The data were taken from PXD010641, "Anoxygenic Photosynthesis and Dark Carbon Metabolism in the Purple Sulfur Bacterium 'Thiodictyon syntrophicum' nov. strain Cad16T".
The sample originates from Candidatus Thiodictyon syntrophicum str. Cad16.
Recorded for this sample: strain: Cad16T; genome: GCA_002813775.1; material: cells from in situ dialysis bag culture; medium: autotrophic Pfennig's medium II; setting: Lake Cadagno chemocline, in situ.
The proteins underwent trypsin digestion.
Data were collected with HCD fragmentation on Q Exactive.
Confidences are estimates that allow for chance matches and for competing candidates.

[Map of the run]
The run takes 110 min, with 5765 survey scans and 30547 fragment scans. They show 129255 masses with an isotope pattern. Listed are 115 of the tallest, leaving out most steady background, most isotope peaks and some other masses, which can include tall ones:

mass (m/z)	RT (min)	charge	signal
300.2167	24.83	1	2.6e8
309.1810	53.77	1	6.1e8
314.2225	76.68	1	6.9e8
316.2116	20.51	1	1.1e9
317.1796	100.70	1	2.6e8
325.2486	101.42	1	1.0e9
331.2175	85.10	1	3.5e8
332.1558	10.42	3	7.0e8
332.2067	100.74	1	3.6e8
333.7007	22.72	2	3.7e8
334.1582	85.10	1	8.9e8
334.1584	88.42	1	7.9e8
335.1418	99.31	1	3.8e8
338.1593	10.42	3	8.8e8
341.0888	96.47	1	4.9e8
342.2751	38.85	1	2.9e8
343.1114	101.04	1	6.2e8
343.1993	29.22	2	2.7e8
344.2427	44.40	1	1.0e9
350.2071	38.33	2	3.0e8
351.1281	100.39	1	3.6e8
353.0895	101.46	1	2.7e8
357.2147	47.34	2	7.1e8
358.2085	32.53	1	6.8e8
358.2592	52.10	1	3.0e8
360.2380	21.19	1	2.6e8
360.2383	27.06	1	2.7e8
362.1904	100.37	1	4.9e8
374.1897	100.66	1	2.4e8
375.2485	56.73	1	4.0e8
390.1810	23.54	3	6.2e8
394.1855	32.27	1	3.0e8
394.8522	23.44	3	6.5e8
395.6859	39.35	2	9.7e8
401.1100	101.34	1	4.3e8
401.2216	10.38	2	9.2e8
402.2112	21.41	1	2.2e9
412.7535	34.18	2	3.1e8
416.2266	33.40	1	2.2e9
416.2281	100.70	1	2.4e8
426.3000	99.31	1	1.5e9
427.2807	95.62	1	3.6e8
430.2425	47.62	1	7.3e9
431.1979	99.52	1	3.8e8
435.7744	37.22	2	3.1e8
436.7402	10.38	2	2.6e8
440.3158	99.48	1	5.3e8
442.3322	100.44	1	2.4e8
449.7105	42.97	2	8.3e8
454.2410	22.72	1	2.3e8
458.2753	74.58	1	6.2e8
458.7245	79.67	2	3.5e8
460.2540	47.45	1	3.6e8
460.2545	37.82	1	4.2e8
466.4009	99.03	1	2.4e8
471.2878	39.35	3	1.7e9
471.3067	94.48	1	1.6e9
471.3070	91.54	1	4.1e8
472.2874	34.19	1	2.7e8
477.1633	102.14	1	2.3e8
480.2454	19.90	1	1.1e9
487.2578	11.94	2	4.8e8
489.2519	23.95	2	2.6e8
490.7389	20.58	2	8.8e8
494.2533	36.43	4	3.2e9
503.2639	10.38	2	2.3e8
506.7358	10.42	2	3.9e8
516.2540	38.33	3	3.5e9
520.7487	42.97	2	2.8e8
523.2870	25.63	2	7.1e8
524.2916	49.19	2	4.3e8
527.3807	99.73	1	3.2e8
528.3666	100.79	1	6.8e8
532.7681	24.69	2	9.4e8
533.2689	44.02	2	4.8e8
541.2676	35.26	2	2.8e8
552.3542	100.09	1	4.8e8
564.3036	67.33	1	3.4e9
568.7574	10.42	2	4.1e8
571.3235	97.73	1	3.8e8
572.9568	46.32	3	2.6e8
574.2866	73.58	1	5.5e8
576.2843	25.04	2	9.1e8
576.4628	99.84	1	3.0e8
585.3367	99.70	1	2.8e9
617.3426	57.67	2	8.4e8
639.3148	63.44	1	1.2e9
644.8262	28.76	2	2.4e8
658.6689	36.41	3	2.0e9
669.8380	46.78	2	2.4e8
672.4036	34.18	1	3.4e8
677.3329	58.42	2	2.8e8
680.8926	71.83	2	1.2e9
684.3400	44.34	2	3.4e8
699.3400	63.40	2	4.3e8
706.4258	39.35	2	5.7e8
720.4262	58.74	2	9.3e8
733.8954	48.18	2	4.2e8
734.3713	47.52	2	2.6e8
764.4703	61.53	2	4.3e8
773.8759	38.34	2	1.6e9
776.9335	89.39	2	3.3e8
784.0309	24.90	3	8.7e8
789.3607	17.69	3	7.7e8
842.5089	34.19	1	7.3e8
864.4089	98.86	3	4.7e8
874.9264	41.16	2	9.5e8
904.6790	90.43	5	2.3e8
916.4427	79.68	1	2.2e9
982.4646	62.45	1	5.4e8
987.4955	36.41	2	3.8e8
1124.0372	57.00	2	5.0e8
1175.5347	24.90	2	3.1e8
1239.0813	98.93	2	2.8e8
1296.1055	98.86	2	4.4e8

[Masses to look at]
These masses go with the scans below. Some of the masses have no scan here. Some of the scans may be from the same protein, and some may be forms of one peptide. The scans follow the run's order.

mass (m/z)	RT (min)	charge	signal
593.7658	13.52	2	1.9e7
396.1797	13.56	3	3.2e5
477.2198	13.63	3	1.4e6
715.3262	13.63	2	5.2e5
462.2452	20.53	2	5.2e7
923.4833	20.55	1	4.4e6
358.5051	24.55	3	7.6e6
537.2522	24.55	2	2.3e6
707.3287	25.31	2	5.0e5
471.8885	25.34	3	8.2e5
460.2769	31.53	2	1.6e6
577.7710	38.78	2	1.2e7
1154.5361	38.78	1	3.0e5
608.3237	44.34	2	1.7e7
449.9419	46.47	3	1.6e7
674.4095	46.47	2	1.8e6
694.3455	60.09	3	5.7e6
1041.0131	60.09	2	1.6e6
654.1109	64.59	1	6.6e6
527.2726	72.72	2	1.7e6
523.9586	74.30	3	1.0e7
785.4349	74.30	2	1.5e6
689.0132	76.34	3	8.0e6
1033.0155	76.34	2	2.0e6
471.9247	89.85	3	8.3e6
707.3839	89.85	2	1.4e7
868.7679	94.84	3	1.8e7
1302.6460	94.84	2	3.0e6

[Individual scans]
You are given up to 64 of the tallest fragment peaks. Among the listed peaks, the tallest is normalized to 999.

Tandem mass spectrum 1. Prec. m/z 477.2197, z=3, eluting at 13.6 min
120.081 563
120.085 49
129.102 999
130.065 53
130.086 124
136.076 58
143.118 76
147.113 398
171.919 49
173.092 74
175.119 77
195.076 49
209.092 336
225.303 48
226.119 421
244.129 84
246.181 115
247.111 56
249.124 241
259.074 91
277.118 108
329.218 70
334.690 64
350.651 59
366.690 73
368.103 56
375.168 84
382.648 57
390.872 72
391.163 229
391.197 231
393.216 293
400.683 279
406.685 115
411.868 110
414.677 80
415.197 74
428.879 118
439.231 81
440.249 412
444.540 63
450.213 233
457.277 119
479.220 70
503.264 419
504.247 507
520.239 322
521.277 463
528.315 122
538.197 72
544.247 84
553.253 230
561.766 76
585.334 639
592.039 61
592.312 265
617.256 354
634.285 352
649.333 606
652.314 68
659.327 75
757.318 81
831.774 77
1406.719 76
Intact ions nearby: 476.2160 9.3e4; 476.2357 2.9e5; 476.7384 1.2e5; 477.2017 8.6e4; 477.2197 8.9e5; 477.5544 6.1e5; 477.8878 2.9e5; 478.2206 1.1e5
Candidate peptides:
* DKFENM(+15.99)GAQM(+15.99)VK (99%)
Source protein: Chaperonin GroEL (groEL, A0A2K8UEQ2, Candidatus Thiodictyon)
Marked peaks: 120.081 imm(F); 129.102 y1-H2O; 130.086 y1-NH3; 147.113 y1; 226.119 b2-H2O; 244.129 b2; 246.181 y2; 247.111 internal M(+15.99)V; 249.124 internal FE-CO; 277.118 internal FE; 329.218 y3-CH4SO; 375.168 internal QM(+15.99)V; 382.648 b6-NH3²⁺; 391.163 b6²⁺; 391.197 b3; 393.216 y3; 457.277 y4-CH4SO; 503.264 y4-H2O; 504.247 y4-NH3; 520.239 b4; 521.277 y4; 528.315 y5-CH4SO; 538.197 internal FENM(+15.99); 585.334 y6-CH4SO; 592.312 y5; 617.256 b5-NH3; 634.285 b5; 649.333 y6

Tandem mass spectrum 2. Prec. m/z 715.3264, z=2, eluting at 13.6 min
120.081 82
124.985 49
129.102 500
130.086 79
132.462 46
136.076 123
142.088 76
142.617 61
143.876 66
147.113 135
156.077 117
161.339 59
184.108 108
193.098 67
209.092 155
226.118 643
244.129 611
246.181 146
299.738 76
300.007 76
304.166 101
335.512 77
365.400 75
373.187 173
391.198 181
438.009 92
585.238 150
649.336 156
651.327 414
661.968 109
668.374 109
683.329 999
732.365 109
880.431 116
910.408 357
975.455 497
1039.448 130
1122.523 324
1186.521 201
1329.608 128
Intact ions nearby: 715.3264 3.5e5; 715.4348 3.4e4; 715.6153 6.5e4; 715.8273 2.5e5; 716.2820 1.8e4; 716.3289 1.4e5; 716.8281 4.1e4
The same neutral mass as scan 1, in a different charge state and at about the same time. The peaks in common include scan 1's b2, b3, y1, y2 and y6.
Candidate peptides:
* DKFENM(+15.99)GAQM(+15.99)VK (99%)
Source protein: Chaperonin GroEL (groEL, A0A2K8UEQ2, Candidatus Thiodictyon)
Marked peaks: 120.081 imm(F); 129.102 y1-H2O; 130.086 y1-NH3; 147.113 y1; 226.118 b2-H2O; 244.129 b2; 246.181 y2; 373.187 b3-H2O; 391.198 b3; 649.336 y6; 683.329 prec-CH4SO²⁺; 732.365 y7-CH4SO; 910.408 y8; 975.455 y9-CH4SO; 1039.448 y9; 1122.523 y10-CH4SO; 1186.521 y10

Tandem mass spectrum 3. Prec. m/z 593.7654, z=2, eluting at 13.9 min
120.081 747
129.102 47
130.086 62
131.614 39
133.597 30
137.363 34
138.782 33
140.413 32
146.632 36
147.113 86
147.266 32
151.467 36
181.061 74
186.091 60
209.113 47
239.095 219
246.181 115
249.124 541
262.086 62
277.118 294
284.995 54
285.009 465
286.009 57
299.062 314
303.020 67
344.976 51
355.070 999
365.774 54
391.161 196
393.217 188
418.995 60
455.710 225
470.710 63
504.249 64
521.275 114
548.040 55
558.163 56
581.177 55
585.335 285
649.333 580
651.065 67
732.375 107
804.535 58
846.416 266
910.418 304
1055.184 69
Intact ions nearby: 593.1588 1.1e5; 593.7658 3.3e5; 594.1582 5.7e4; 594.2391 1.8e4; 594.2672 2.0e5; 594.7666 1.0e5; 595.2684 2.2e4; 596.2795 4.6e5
Compared with scan 1, the neutral mass is about 243.12 Da lighter. Shared peaks include that scan's y1, y2, y3, y4 and y6. Moved by the same mass: that scan's b4 to 277.118 (b2 here), b5 to 391.161 (b3 here).
Candidate peptides:
* FENM(+15.99)GAQM(+15.99)VK (99%)
Source protein: Chaperonin GroEL (groEL, A0A2K8UEQ2, Candidatus Thiodictyon)
Marked peaks: 120.081 imm(F); 129.102 y1-H2O; 130.086 y1-NH3; 147.113 y1; 246.181 y2; 249.124 a2; 262.086 internal NM(+15.99); 277.118 b2; 391.161 b3; 393.217 y3; 455.710 y8²⁺; 504.249 y4-NH3; 521.275 y4; 585.335 y6-CH4SO; 649.333 y6; 732.375 y7-CH4SO; 846.416 y8-CH4SO; 910.418 y8

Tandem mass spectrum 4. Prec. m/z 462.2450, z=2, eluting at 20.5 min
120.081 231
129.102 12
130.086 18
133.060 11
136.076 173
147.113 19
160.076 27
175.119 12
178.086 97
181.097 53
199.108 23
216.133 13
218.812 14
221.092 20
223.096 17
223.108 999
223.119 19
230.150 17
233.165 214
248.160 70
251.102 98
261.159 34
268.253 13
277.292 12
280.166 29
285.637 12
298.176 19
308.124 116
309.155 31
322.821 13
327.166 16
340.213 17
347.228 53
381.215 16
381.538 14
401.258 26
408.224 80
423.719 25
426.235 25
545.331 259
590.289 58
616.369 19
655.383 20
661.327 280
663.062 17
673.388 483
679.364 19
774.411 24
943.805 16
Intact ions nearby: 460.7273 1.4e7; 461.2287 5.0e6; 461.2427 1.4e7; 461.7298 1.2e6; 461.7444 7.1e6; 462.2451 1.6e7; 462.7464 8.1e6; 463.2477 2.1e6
Candidate peptides:
* SYGAPTVTK (99%)
Source protein: Chaperonin GroEL (groEL, A0A2K8UEQ2, Candidatus Thiodictyon)
Marked peaks: 129.102 y1-H2O; 130.086 y1-NH3; 136.076 imm(Y); 147.113 y1; 181.097 internal PT-H2O; 199.108 internal PT; 221.092 internal YG; 223.108 a2; 230.150 y2-H2O; 248.160 y2; 251.102 b2; 280.166 internal PTV-H2O; 298.176 internal PTV; 308.124 b3; 327.166 internal GAPT; 347.228 y3; 545.331 y5; 616.369 y6; 655.383 y7-H2O; 673.388 y7

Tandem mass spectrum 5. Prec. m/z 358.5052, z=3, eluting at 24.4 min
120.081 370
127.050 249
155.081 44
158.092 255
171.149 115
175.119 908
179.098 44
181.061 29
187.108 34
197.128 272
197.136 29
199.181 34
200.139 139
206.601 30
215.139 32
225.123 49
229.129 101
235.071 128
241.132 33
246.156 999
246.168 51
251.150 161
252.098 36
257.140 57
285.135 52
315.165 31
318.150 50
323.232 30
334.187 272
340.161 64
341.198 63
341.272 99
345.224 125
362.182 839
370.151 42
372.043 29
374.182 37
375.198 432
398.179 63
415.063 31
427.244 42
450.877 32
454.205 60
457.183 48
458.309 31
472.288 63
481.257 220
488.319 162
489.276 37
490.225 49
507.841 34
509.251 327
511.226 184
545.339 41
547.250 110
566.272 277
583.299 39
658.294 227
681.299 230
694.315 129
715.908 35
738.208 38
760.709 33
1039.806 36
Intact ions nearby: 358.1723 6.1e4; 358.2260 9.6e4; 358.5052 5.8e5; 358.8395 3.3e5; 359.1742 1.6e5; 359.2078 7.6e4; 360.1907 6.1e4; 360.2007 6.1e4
Candidate peptides:
* ELHFGDEAR (99%)
Source protein: Chaperonin GroEL (groEL, A0A2K8UEQ2, Candidatus Thiodictyon)
Marked peaks: 120.081 imm(F); 158.092 y1-NH3; 175.119 y1; 179.098 y3-H2O²⁺; 215.139 a2; 225.123 b2-H2O; 229.129 y2-NH3; 246.156 y2; 251.150 internal LH; 257.140 internal HF-CO; 285.135 internal HF; 362.182 b3-H2O; 375.198 y3; 457.183 internal HFGD; 490.225 y4; 509.251 b4-H2O; 547.250 y5; 566.272 b5-H2O; 681.299 b6-H2O; 694.315 y6

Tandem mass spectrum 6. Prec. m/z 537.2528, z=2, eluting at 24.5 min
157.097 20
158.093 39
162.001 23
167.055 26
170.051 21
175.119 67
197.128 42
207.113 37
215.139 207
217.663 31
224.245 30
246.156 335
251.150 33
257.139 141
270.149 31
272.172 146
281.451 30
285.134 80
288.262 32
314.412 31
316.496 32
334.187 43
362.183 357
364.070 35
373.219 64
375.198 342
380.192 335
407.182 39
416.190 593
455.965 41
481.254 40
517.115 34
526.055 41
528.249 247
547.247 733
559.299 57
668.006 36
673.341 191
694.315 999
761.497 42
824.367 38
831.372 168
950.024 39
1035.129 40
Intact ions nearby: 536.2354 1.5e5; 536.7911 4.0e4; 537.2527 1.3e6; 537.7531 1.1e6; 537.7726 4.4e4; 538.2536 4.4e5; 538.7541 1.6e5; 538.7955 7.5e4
Same neutral mass as scan 5, in a different charge state and at about the same time. Recurring here: scan 5's y1, y2, y3, y5 and y6.
Candidate peptides:
* ELHFGDEAR (99%)
Source protein: Chaperonin GroEL (groEL, A0A2K8UEQ2, Candidatus Thiodictyon)
Marked peaks: 158.093 y1-NH3; 175.119 y1; 215.139 a2; 246.156 y2; 251.150 internal LH; 257.139 internal HF-CO; 285.134 internal HF; 362.183 b3-H2O; 375.198 y3; 380.192 b3; 407.182 y7-H2O²⁺; 416.190 y7²⁺; 528.249 prec-H2O²⁺; 547.247 y5; 694.315 y6; 831.372 y7

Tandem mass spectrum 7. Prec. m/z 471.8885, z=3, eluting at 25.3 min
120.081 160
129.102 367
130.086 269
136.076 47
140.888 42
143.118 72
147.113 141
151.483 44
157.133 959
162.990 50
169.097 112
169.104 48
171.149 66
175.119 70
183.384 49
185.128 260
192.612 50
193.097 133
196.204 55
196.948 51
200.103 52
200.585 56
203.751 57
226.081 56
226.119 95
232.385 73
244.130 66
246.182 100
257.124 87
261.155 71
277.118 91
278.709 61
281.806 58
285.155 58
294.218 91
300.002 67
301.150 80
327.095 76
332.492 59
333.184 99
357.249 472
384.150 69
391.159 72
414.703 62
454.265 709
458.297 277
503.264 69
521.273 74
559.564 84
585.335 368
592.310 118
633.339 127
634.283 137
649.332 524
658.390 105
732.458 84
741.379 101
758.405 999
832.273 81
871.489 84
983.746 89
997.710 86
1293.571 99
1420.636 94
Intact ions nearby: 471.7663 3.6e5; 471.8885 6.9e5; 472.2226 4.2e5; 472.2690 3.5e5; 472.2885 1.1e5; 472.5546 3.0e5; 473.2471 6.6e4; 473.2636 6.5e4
Relative to scan 1, the neutral mass is about 15.99 Da lighter. Recurring here: scan 1's b2, b5, y1, y2, y4, y5 and y6.
Candidate peptides:
* DKFENMGAQM(+15.99)VK (99%)
Source protein: Chaperonin GroEL (groEL, A0A2K8UEQ2, Candidatus Thiodictyon)
Marked peaks: 120.081 imm(F); 129.102 y1-H2O; 130.086 y1-NH3; 147.113 y1; 226.119 b2-H2O; 244.130 b2; 246.182 y2; 503.264 y4-H2O; 521.273 y4; 585.335 y6-CH4SO; 592.310 y5; 634.283 b5; 649.332 y6

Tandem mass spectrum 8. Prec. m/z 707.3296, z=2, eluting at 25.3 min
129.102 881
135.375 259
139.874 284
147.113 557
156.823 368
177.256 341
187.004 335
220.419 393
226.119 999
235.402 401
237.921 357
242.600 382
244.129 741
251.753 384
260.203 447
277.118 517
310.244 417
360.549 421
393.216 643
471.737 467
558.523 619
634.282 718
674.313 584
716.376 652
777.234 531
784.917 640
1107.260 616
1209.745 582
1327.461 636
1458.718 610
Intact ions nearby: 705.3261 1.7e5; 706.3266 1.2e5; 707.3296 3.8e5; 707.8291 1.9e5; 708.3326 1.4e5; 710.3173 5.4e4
The same neutral mass as scan 7, at another charge and at about the same time. The peaks in common include scan 7's b2, b5 and y1.
Candidate peptides:
* DKFENMGAQM(+15.99)VK (75%)
* DKFENM(+15.99)GAQMVK (10%)
Too few site-determining ions to place the modification firmly.
Source protein: Chaperonin GroEL (groEL, A0A2K8UEQ2, Candidatus Thiodictyon)
Marked peaks (first sequence): 129.102 y1-H2O; 147.113 y1; 226.119 b2-H2O; 244.129 b2; 393.216 y3; 634.282 b5; 716.376 y7-CH4SO

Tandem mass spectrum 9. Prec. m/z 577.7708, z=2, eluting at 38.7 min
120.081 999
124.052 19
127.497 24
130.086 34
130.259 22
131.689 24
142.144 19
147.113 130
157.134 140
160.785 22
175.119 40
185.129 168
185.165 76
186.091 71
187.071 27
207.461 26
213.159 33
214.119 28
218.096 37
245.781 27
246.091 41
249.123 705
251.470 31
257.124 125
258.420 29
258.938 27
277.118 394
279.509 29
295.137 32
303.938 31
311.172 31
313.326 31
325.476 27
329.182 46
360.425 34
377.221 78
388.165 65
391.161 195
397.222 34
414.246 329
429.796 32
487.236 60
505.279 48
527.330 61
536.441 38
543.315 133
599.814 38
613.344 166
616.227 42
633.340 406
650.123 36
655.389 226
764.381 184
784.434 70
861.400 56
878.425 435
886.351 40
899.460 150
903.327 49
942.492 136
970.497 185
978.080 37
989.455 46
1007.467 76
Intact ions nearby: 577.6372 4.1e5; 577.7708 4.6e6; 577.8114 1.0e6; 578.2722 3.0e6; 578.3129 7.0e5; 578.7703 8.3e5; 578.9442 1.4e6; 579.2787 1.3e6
Against scan 3, this peptide measures about 31.99 Da lighter. The peaks in common include that scan's b2, b3 and y1. Shifted by that mass: scan 3's y8 to 878.425.
Candidate peptides:
* FENMGAQMVK (99%)
Source protein: Chaperonin GroEL (groEL, A0A2K8UEQ2, Candidatus Thiodictyon)
Marked peaks: 120.081 imm(F); 130.086 y1-NH3; 147.113 y1; 218.096 internal NM-CO; 246.091 internal NM; 249.123 a2; 257.124 internal GAQ; 277.118 b2; 377.221 y3; 388.165 internal MGAQ; 391.161 b3; 505.279 y4; 633.340 y6; 764.381 y7; 861.400 y8-NH3; 878.425 y8; 989.455 y9-H2O; 1007.467 y9

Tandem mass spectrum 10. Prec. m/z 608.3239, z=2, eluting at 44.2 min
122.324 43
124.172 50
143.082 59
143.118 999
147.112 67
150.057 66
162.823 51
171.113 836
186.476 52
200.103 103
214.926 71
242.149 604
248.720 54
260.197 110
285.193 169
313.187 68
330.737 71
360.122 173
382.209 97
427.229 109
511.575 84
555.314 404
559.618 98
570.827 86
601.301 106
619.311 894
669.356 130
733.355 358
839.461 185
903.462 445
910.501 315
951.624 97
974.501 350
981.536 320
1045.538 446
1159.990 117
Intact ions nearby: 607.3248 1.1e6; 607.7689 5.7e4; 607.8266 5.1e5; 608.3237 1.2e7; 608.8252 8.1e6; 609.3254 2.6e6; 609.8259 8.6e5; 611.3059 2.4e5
Candidate peptides:
* AVAAGLNPM(+15.99)DLK (99%)
Source protein: Chaperonin GroEL (groEL, A0A2K8UEQ2, Candidatus Thiodictyon)
Marked peaks: 143.082 internal AA; 143.118 a2; 147.112 y1; 171.113 b2; 200.103 internal AAG; 242.149 b3; 260.197 y2; 285.193 a4; 313.187 b4; 360.122 internal PM(+15.99)D; 382.209 internal GLNP; 555.314 y5-CH4SO; 601.301 y5-H2O; 619.311 y5; 669.356 y6-CH4SO; 733.355 y6; 839.461 y8-CH4SO; 903.462 y8; 910.501 y9-CH4SO; 974.501 y9; 981.536 y10-CH4SO; 1045.538 y10

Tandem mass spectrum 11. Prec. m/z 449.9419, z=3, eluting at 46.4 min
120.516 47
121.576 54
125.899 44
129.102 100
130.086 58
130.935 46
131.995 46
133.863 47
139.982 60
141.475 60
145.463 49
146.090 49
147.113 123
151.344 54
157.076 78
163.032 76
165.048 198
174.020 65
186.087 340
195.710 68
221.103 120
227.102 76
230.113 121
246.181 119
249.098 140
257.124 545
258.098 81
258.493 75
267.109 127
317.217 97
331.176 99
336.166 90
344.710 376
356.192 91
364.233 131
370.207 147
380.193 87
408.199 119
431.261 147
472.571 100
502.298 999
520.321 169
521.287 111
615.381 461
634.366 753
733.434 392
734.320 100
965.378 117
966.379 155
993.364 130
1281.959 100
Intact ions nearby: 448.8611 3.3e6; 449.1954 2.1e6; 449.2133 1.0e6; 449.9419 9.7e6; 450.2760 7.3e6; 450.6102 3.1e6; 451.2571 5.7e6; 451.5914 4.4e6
Candidate peptides:
* ILHGVNVLANAVK (99%)
Source protein: Chaperonin GroEL (groEL, A0A2K8UEQ2, Candidatus Thiodictyon)
Marked peaks: 129.102 y1-H2O; 130.086 y1-NH3; 147.113 y1; 186.087 internal AN; 246.181 y2; 257.124 internal ANA; 317.217 y3; 356.192 internal ANAV; 364.233 b3; 370.207 internal GVNV; 408.199 internal HGVN; 431.261 y4; 502.298 y5; 520.321 b5; 615.381 y6; 634.366 b6; 733.434 b7

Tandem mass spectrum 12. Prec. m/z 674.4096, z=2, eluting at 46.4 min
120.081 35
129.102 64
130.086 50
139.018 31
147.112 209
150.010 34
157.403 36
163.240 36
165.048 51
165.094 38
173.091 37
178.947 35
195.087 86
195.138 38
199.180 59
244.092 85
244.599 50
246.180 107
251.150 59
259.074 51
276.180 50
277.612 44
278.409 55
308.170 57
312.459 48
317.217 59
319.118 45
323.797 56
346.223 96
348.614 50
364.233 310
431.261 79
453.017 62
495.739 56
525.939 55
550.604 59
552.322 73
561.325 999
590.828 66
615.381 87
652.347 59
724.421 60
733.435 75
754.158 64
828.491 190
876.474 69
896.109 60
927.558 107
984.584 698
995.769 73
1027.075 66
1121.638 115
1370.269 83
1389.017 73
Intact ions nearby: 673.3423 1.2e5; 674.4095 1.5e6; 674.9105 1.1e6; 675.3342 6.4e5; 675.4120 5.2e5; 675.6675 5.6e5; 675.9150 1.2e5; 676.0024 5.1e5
Same neutral mass as scan 11, at another charge and at about the same time. Shared peaks include that scan's b3, b7, y1, y2, y3, y4 and y6.
Candidate peptides:
* ILHGVNVLANAVK (99%)
Source protein: Chaperonin GroEL (groEL, A0A2K8UEQ2, Candidatus Thiodictyon)
Marked peaks: 129.102 y1-H2O; 130.086 y1-NH3; 147.112 y1; 195.087 internal HG; 199.180 a2; 246.180 y2; 251.150 internal LH; 308.170 internal LHG; 317.217 y3; 346.223 b3-H2O; 364.233 b3; 431.261 y4; 561.325 y11²⁺; 615.381 y6; 733.435 b7; 828.491 y8; 927.558 y9; 984.584 y10; 1121.638 y11

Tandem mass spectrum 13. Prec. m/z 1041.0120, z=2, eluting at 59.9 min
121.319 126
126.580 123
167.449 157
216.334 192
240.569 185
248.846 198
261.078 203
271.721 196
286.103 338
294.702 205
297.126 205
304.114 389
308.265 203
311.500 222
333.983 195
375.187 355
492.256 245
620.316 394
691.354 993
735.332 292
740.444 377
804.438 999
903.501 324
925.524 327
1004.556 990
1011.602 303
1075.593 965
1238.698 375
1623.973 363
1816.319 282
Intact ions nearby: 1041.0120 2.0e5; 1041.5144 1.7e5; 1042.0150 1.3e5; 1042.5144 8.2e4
Candidate peptides:
* TSDVAGDGTTTATVLAQAM(+15.99)VR (90%)
Source protein: Chaperonin GroEL (groEL, A0A2K8UEQ2, Candidatus Thiodictyon)
Marked peaks: 286.103 b3-H2O; 304.114 b3; 375.187 internal TTTA; 492.256 y4; 620.316 y5; 691.354 y6; 740.444 y7-CH4SO; 804.438 y7; 903.501 y8; 1004.556 y9; 1075.593 y10

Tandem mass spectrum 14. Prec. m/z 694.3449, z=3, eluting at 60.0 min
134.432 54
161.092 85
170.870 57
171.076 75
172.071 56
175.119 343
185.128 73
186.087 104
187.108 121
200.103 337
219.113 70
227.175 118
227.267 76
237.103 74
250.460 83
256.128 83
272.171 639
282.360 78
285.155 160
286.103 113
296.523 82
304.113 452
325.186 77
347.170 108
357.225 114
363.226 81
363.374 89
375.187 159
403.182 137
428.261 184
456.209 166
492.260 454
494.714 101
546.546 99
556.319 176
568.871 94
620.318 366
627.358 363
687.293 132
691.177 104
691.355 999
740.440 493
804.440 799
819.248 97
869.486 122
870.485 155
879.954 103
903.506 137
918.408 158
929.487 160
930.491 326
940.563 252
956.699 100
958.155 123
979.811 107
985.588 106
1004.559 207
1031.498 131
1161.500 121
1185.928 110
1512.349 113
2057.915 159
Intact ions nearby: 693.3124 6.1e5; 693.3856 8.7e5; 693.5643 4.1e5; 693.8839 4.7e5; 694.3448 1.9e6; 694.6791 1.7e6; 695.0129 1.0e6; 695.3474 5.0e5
The same neutral mass as scan 13, in a different charge state and at about the same time. The peaks in common include that scan's b3, y4, y5, y6, y7, y8 and y9.
Candidate peptides:
* TSDVAGDGTTTATVLAQAM(+15.99)VR (90%)
Source protein: Chaperonin GroEL (groEL, A0A2K8UEQ2, Candidatus Thiodictyon)
Marked peaks: 161.092 a2; 171.076 b2-H2O; 175.119 y1; 286.103 b3-H2O; 304.113 b3; 357.225 y3-CH4SO; 375.187 a4; 403.182 b4; 428.261 y4-CH4SO; 456.209 b5-H2O; 492.260 y4; 556.319 y5-CH4SO; 620.318 y5; 627.358 y6-CH4SO; 691.355 y6; 740.440 y7-CH4SO; 804.440 y7; 903.506 y8; 940.563 y9-CH4SO; 1004.559 y9

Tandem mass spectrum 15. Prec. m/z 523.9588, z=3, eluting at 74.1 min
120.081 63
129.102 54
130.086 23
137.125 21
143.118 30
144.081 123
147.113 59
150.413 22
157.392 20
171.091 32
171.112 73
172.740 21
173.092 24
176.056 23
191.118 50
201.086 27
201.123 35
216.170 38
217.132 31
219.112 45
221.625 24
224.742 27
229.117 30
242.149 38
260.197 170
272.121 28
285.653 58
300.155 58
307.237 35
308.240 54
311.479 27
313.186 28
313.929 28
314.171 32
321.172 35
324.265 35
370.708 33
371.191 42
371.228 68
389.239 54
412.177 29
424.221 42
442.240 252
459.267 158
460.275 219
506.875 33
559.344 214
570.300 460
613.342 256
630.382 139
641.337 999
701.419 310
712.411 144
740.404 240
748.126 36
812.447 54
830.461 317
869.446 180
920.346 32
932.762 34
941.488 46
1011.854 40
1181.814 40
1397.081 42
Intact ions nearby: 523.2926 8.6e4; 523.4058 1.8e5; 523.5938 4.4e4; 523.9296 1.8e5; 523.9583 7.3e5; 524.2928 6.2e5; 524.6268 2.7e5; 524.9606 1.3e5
Candidate peptides:
* RGIDQAVEAAVAELK (99%)
Source protein: Chaperonin GroEL (groEL, A0A2K8UEQ2, Candidatus Thiodictyon)
Marked peaks: 129.102 y1-H2O; 130.086 y1-NH3; 143.118 internal GI-CO; 147.113 y1; 171.112 internal GI; 173.092 internal EA-CO; 201.086 internal EA; 201.123 internal ID-CO; 221.625 b4²⁺; 229.117 internal ID; 242.149 internal AAV; 260.197 y2; 285.653 b5²⁺; 300.155 internal AVE; 313.186 internal AAVA; 314.171 internal AEL; 321.172 b6²⁺; 370.708 b7²⁺; 371.191 internal AVEA; 371.228 y3-H2O; 389.239 y3; 442.240 b4; 460.275 y4; 559.344 y5; 570.300 b5; 613.342 a6; 630.382 y6; 641.337 b6; 701.419 y7; 712.411 a7; 740.404 b7; 812.447 y8-H2O; 830.461 y8; 869.446 b8

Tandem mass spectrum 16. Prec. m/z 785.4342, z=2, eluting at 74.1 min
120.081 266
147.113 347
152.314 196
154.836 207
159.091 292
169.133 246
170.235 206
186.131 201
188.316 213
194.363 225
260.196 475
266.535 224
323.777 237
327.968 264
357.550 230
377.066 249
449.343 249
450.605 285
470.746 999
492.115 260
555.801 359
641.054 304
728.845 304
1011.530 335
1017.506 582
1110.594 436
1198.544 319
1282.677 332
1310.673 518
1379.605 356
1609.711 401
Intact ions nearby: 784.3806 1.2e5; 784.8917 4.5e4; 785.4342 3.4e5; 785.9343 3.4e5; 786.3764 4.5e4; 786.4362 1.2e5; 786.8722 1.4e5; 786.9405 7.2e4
Candidate peptides:
* RGIDQAVEAAVAELK (90%)
Source protein: Chaperonin GroEL (groEL, A0A2K8UEQ2, Candidatus Thiodictyon)
Marked peaks: 147.113 y1; 260.196 y2; 470.746 b9²⁺; 555.801 b11²⁺; 1011.530 b10; 1110.594 b11; 1282.677 a13; 1310.673 b13

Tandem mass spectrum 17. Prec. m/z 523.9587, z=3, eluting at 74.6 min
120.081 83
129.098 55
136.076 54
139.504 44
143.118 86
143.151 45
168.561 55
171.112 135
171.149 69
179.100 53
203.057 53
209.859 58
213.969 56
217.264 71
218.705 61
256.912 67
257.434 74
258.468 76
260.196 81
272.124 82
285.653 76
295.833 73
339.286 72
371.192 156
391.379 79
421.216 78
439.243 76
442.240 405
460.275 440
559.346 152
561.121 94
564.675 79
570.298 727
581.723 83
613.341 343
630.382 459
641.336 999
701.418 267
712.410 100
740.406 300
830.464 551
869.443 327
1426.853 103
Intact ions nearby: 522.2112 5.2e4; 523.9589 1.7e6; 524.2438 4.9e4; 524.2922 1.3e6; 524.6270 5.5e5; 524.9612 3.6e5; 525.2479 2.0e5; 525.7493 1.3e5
Same precursor as scan 15. Shared peaks include that scan's b7, b8, y2, y4, y5, y6, y7 and y8.
Candidate peptides:
* RGIDQAVEAAVAELK (99%)
Source protein: Chaperonin GroEL (groEL, A0A2K8UEQ2, Candidatus Thiodictyon)
Marked peaks: 143.118 internal GI-CO; 171.112 internal GI; 260.196 y2; 272.124 internal EAA; 285.653 b5²⁺; 371.192 internal AVEA; 442.240 b4; 460.275 y4; 559.346 y5; 570.298 b5; 613.341 a6; 630.382 y6; 641.336 b6; 701.418 y7; 712.410 a7; 740.406 b7; 830.464 y8; 869.443 b8

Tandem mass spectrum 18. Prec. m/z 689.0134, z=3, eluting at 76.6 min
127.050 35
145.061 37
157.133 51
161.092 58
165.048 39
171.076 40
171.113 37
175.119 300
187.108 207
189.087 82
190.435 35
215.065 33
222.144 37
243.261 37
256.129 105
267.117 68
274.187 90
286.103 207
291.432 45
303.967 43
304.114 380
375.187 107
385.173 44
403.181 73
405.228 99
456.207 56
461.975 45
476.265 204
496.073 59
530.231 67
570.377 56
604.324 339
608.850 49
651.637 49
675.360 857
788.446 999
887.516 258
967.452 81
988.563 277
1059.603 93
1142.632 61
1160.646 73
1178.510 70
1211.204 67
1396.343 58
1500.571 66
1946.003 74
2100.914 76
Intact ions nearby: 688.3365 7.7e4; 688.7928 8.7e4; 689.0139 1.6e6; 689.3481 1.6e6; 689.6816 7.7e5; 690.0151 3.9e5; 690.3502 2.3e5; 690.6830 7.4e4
Relative to scan 13, the neutral mass is about 15.99 Da lighter. Recurring here: that scan's b3. Moved by the same mass: scan 13's y4 to 476.265, y5 to 604.324, y6 to 675.360, y7 to 788.446, y8 to 887.516.
Candidate peptides:
* TSDVAGDGTTTATVLAQAMVR (99%)
Source protein: Chaperonin GroEL (groEL, A0A2K8UEQ2, Candidatus Thiodictyon)
Marked peaks: 161.092 a2; 171.076 b2-H2O; 171.113 internal VA; 175.119 y1; 189.087 b2; 274.187 y2; 286.103 b3-H2O; 304.114 b3; 375.187 a4; 385.173 b4-H2O; 403.181 b4; 405.228 y3; 456.207 b5-H2O; 476.265 y4; 604.324 y5; 675.360 y6; 788.446 y7; 887.516 y8; 988.563 y9; 1059.603 y10; 1142.632 y11-H2O; 1160.646 y11; 1178.510 b13

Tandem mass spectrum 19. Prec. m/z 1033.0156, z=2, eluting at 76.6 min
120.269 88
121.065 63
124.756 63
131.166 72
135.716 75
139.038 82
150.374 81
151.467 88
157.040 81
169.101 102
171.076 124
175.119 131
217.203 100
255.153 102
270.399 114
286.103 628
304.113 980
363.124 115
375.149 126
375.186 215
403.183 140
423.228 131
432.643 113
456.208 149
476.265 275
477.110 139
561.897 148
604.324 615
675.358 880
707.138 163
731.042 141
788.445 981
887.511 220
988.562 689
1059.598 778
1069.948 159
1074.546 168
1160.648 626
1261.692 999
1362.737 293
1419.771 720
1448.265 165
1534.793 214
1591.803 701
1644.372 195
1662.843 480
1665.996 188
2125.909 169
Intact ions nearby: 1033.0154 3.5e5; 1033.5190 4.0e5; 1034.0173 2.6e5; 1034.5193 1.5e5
The same neutral mass as scan 18, in a different charge state and at about the same time. The peaks in common include scan 18's y4, y5, y6, y7, y8, y9, y10 and y11.
Candidate peptides:
* TSDVAGDGTTTATVLAQAMVR (99%)
Source protein: Chaperonin GroEL (groEL, A0A2K8UEQ2, Candidatus Thiodictyon)
Marked peaks: 171.076 b2-H2O; 175.119 y1; 286.103 b3-H2O; 304.113 b3; 375.149 internal DGTT; 375.186 a4; 403.183 b4; 456.208 b5-H2O; 476.265 y4; 604.324 y5; 675.358 y6; 788.445 y7; 887.511 y8; 988.562 y9; 1059.598 y10; 1160.648 y11; 1261.692 y12; 1362.737 y13; 1419.771 y14; 1534.793 y15; 1591.803 y16; 1662.843 y17

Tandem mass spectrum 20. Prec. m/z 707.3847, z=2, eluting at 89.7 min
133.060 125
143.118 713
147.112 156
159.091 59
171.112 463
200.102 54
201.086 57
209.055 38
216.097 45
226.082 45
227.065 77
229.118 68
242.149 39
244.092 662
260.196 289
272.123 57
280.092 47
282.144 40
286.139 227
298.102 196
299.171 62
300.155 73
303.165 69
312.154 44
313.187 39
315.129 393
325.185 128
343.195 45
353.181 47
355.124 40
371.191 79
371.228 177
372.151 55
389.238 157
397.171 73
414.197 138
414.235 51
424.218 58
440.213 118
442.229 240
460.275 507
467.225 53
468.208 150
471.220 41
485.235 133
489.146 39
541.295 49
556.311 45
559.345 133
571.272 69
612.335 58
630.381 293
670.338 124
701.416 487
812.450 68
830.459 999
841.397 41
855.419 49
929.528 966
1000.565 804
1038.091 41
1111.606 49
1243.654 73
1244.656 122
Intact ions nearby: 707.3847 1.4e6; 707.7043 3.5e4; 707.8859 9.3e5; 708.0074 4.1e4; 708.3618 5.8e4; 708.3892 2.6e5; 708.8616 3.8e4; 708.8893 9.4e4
Relative to scan 16, this peptide measures about 156.10 Da lighter. Shared peaks include scan 16's y1 and y2. Moved by the same mass: scan 16's b10 to 855.419 (b9 here).
Candidate peptides:
* GIDQAVEAAVAELK (99%)
Source protein: Chaperonin GroEL (groEL, A0A2K8UEQ2, Candidatus Thiodictyon)
Marked peaks: 143.118 a2; 147.112 y1; 171.112 b2; 200.102 internal QA; 201.086 internal EA; 216.097 internal DQ-CO; 229.118 internal ID; 242.149 internal AAV; 244.092 internal DQ; 260.196 y2; 272.123 internal EAA; 282.144 internal AVE-H2O; 286.139 b3; 299.171 internal QAV; 300.155 internal AVE; 313.187 internal AAVA; 315.129 internal DQA; 371.191 internal AVEA; 371.228 y3-H2O; 389.238 y3; 397.171 b4-NH3; 414.197 b4; 460.275 y4; 467.225 b5-H2O; 468.208 b5-NH3; 485.235 b5; 559.345 y5; 630.381 y6; 701.416 y7; 812.450 y8-H2O; 830.459 y8; 855.419 b9; 929.528 y9; 1000.565 y10; 1111.606 y11-NH3; 1243.654 y12

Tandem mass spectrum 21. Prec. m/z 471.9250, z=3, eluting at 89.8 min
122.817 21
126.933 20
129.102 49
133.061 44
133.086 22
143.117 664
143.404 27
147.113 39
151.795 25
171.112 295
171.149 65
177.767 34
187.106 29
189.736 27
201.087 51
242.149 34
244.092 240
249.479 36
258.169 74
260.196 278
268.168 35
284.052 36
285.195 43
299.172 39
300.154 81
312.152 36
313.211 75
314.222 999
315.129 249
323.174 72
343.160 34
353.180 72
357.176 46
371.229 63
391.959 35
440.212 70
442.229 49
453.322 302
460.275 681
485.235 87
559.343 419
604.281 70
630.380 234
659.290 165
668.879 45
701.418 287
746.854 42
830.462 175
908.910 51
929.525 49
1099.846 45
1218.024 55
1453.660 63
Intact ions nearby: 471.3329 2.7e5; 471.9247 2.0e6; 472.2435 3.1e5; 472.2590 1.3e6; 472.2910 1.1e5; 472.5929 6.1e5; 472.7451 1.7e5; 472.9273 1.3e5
The same neutral mass as scan 20, at another charge and at about the same time. The peaks in common include that scan's y1, y2, y4, y5, y6, y7, y8 and y9.
Candidate peptides:
* GIDQAVEAAVAELK (99%)
Source protein: Chaperonin GroEL (groEL, A0A2K8UEQ2, Candidatus Thiodictyon)
Marked peaks: 129.102 y1-H2O; 143.117 a2; 147.113 y1; 171.112 b2; 201.087 internal EA; 242.149 internal AAV; 244.092 internal DQ; 260.196 y2; 299.172 internal QAV; 300.154 internal AVE; 315.129 internal DQA; 357.176 internal IDQ; 371.229 y3-H2O; 460.275 y4; 485.235 b5; 559.343 y5; 630.380 y6; 701.418 y7; 830.462 y8; 929.525 y9

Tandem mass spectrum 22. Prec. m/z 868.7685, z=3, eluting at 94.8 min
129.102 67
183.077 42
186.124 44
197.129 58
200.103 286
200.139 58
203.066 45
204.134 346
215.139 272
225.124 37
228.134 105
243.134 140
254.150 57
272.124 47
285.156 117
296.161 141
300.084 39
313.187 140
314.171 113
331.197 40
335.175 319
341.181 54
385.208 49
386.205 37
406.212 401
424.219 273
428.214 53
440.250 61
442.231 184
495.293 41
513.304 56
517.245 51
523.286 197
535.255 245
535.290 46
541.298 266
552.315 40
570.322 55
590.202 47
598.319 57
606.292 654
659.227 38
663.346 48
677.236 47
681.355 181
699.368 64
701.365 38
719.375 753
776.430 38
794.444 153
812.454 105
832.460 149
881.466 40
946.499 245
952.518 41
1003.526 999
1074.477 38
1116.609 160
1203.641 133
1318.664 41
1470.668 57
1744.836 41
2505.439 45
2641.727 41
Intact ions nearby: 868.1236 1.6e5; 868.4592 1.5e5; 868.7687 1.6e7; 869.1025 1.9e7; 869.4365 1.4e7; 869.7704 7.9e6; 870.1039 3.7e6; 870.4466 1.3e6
Candidate peptides:
* EIAQVGTISANSDDSIGNIIAEAMGK (99%)
Source protein: Chaperonin GroEL (groEL, A0A2K8UEQ2, Candidatus Thiodictyon)
Marked peaks: 129.102 y1-H2O; 186.124 y2-H2O; 200.103 internal AQ; 200.139 internal QV-CO; 203.066 internal SD; 204.134 y2; 215.139 a2; 225.124 b2-H2O; 228.134 internal QV; 243.134 b2; 272.124 internal AEA; 285.156 internal QVG; 296.161 b3-H2O; 313.187 internal IAQ; 314.171 b3; 335.175 y3; 385.208 internal IAEA; 386.205 internal QVGT; 406.212 y4; 424.219 b4-H2O; 442.231 b4; 513.304 a5; 517.245 y5-H2O; 523.286 b5-H2O; 535.255 y5; 541.298 b5; 570.322 a6; 598.319 b6; 606.292 y6; 681.355 b7-H2O; 699.368 b7; 701.365 y7-H2O; 719.375 y7; 794.444 b8-H2O; 812.454 b8; 832.460 y8; 881.466 b9-H2O; 946.499 y9; 952.518 b10-H2O; 1003.526 y10; 1116.609 y11; 1203.641 y12; 1318.664 y13; 1470.668 b15-H2O

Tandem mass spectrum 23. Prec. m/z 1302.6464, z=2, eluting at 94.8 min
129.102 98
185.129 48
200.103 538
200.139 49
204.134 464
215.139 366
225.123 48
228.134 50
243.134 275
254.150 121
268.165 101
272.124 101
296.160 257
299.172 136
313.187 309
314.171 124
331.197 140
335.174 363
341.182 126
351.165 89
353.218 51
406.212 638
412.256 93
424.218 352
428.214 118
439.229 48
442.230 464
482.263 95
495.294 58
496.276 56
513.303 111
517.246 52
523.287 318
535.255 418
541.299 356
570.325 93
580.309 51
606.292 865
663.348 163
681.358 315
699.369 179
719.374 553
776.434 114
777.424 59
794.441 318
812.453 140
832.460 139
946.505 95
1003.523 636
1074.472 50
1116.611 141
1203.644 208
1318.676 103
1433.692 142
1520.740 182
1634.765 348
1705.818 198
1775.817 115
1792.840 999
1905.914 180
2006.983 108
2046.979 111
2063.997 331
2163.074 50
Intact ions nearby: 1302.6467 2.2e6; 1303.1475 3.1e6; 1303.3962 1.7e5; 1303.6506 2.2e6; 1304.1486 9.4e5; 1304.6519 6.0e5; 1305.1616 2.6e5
Same neutral mass as scan 22, in a different charge state and at about the same time. Shared peaks include that scan's y6, y7, y8, y9, y10, y11, y12 and y13.
Candidate peptides:
* EIAQVGTISANSDDSIGNIIAEAMGK (99%)
Source protein: Chaperonin GroEL (groEL, A0A2K8UEQ2, Candidatus Thiodictyon)
Marked peaks: 129.102 y1-H2O; 185.129 internal IA; 200.103 internal AQ; 200.139 internal QV-CO; 204.134 y2; 215.139 a2; 225.123 b2-H2O; 228.134 internal QV; 243.134 b2; 272.124 internal AEA; 296.160 b3-H2O; 299.172 internal AQV; 313.187 internal IAQ; 314.171 b3; 335.174 y3; 406.212 y4; 412.256 internal IAQV; 424.218 b4-H2O; 442.230 b4; 513.303 a5; 517.246 y5-H2O; 523.287 b5-H2O; 535.255 y5; 541.299 b5; 580.309 b6-H2O; 606.292 y6; 681.358 b7-H2O; 699.369 b7; 719.374 y7; 794.441 b8-H2O; 812.453 b8; 832.460 y8; 946.505 y9; 1003.523 y10; 1116.611 y11; 1203.644 y12; 1318.676 y13; 1433.692 y14; 1520.740 y15; 1634.765 y16; 1705.818 y17; 1775.817 y18-NH3; 1792.840 y18; 1905.914 y19; 2006.983 y20; 2046.979 y21-NH3; 2063.997 y21; 2163.074 y22

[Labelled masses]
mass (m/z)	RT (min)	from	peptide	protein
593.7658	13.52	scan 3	FENM(+15.99)GAQM(+15.99)VK	groEL
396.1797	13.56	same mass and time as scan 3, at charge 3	FENM(+15.99)GAQM(+15.99)VK	groEL
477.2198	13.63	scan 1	DKFENM(+15.99)GAQM(+15.99)VK	groEL
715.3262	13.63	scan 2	DKFENM(+15.99)GAQM(+15.99)VK	groEL
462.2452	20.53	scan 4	SYGAPTVTK	groEL
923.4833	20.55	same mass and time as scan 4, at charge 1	SYGAPTVTK	groEL
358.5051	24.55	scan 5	ELHFGDEAR	groEL
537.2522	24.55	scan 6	ELHFGDEAR	groEL
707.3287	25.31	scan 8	DKFENMGAQM(+15.99)VK (site uncertain)	groEL
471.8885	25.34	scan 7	DKFENMGAQM(+15.99)VK	groEL
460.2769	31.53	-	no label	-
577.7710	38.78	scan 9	FENMGAQMVK	groEL
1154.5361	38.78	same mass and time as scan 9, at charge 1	FENMGAQMVK	groEL
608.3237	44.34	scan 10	AVAAGLNPM(+15.99)DLK	groEL
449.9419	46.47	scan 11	ILHGVNVLANAVK	groEL
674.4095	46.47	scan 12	ILHGVNVLANAVK	groEL
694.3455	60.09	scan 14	TSDVAGDGTTTATVLAQAM(+15.99)VR	groEL
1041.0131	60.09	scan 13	TSDVAGDGTTTATVLAQAM(+15.99)VR	groEL
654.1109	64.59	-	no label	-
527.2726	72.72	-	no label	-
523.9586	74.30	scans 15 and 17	RGIDQAVEAAVAELK	groEL
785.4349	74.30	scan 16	RGIDQAVEAAVAELK	groEL
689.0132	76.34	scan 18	TSDVAGDGTTTATVLAQAMVR	groEL
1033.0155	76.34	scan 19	TSDVAGDGTTTATVLAQAMVR	groEL
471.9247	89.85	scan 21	GIDQAVEAAVAELK	groEL
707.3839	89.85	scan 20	GIDQAVEAAVAELK	groEL
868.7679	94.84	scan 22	EIAQVGTISANSDDSIGNIIAEAMGK	groEL
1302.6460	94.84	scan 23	EIAQVGTISANSDDSIGNIIAEAMGK	groEL

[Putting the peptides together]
- Scans 1, 2, 3, 4, 5, 6, 7, 8, 9, 10, 11, 12, 13, 14, 15, 16, 17, 18, 19, 20, 21, 22 and 23: 10 peptides of Chaperonin GroEL (groEL, A0A2K8UEQ2, Candidatus Thiodictyon). These scans cover residues 5-13, 16-28, 43-51, 64-75, 81-101, 106-132 and 143-168 of its 553 residues.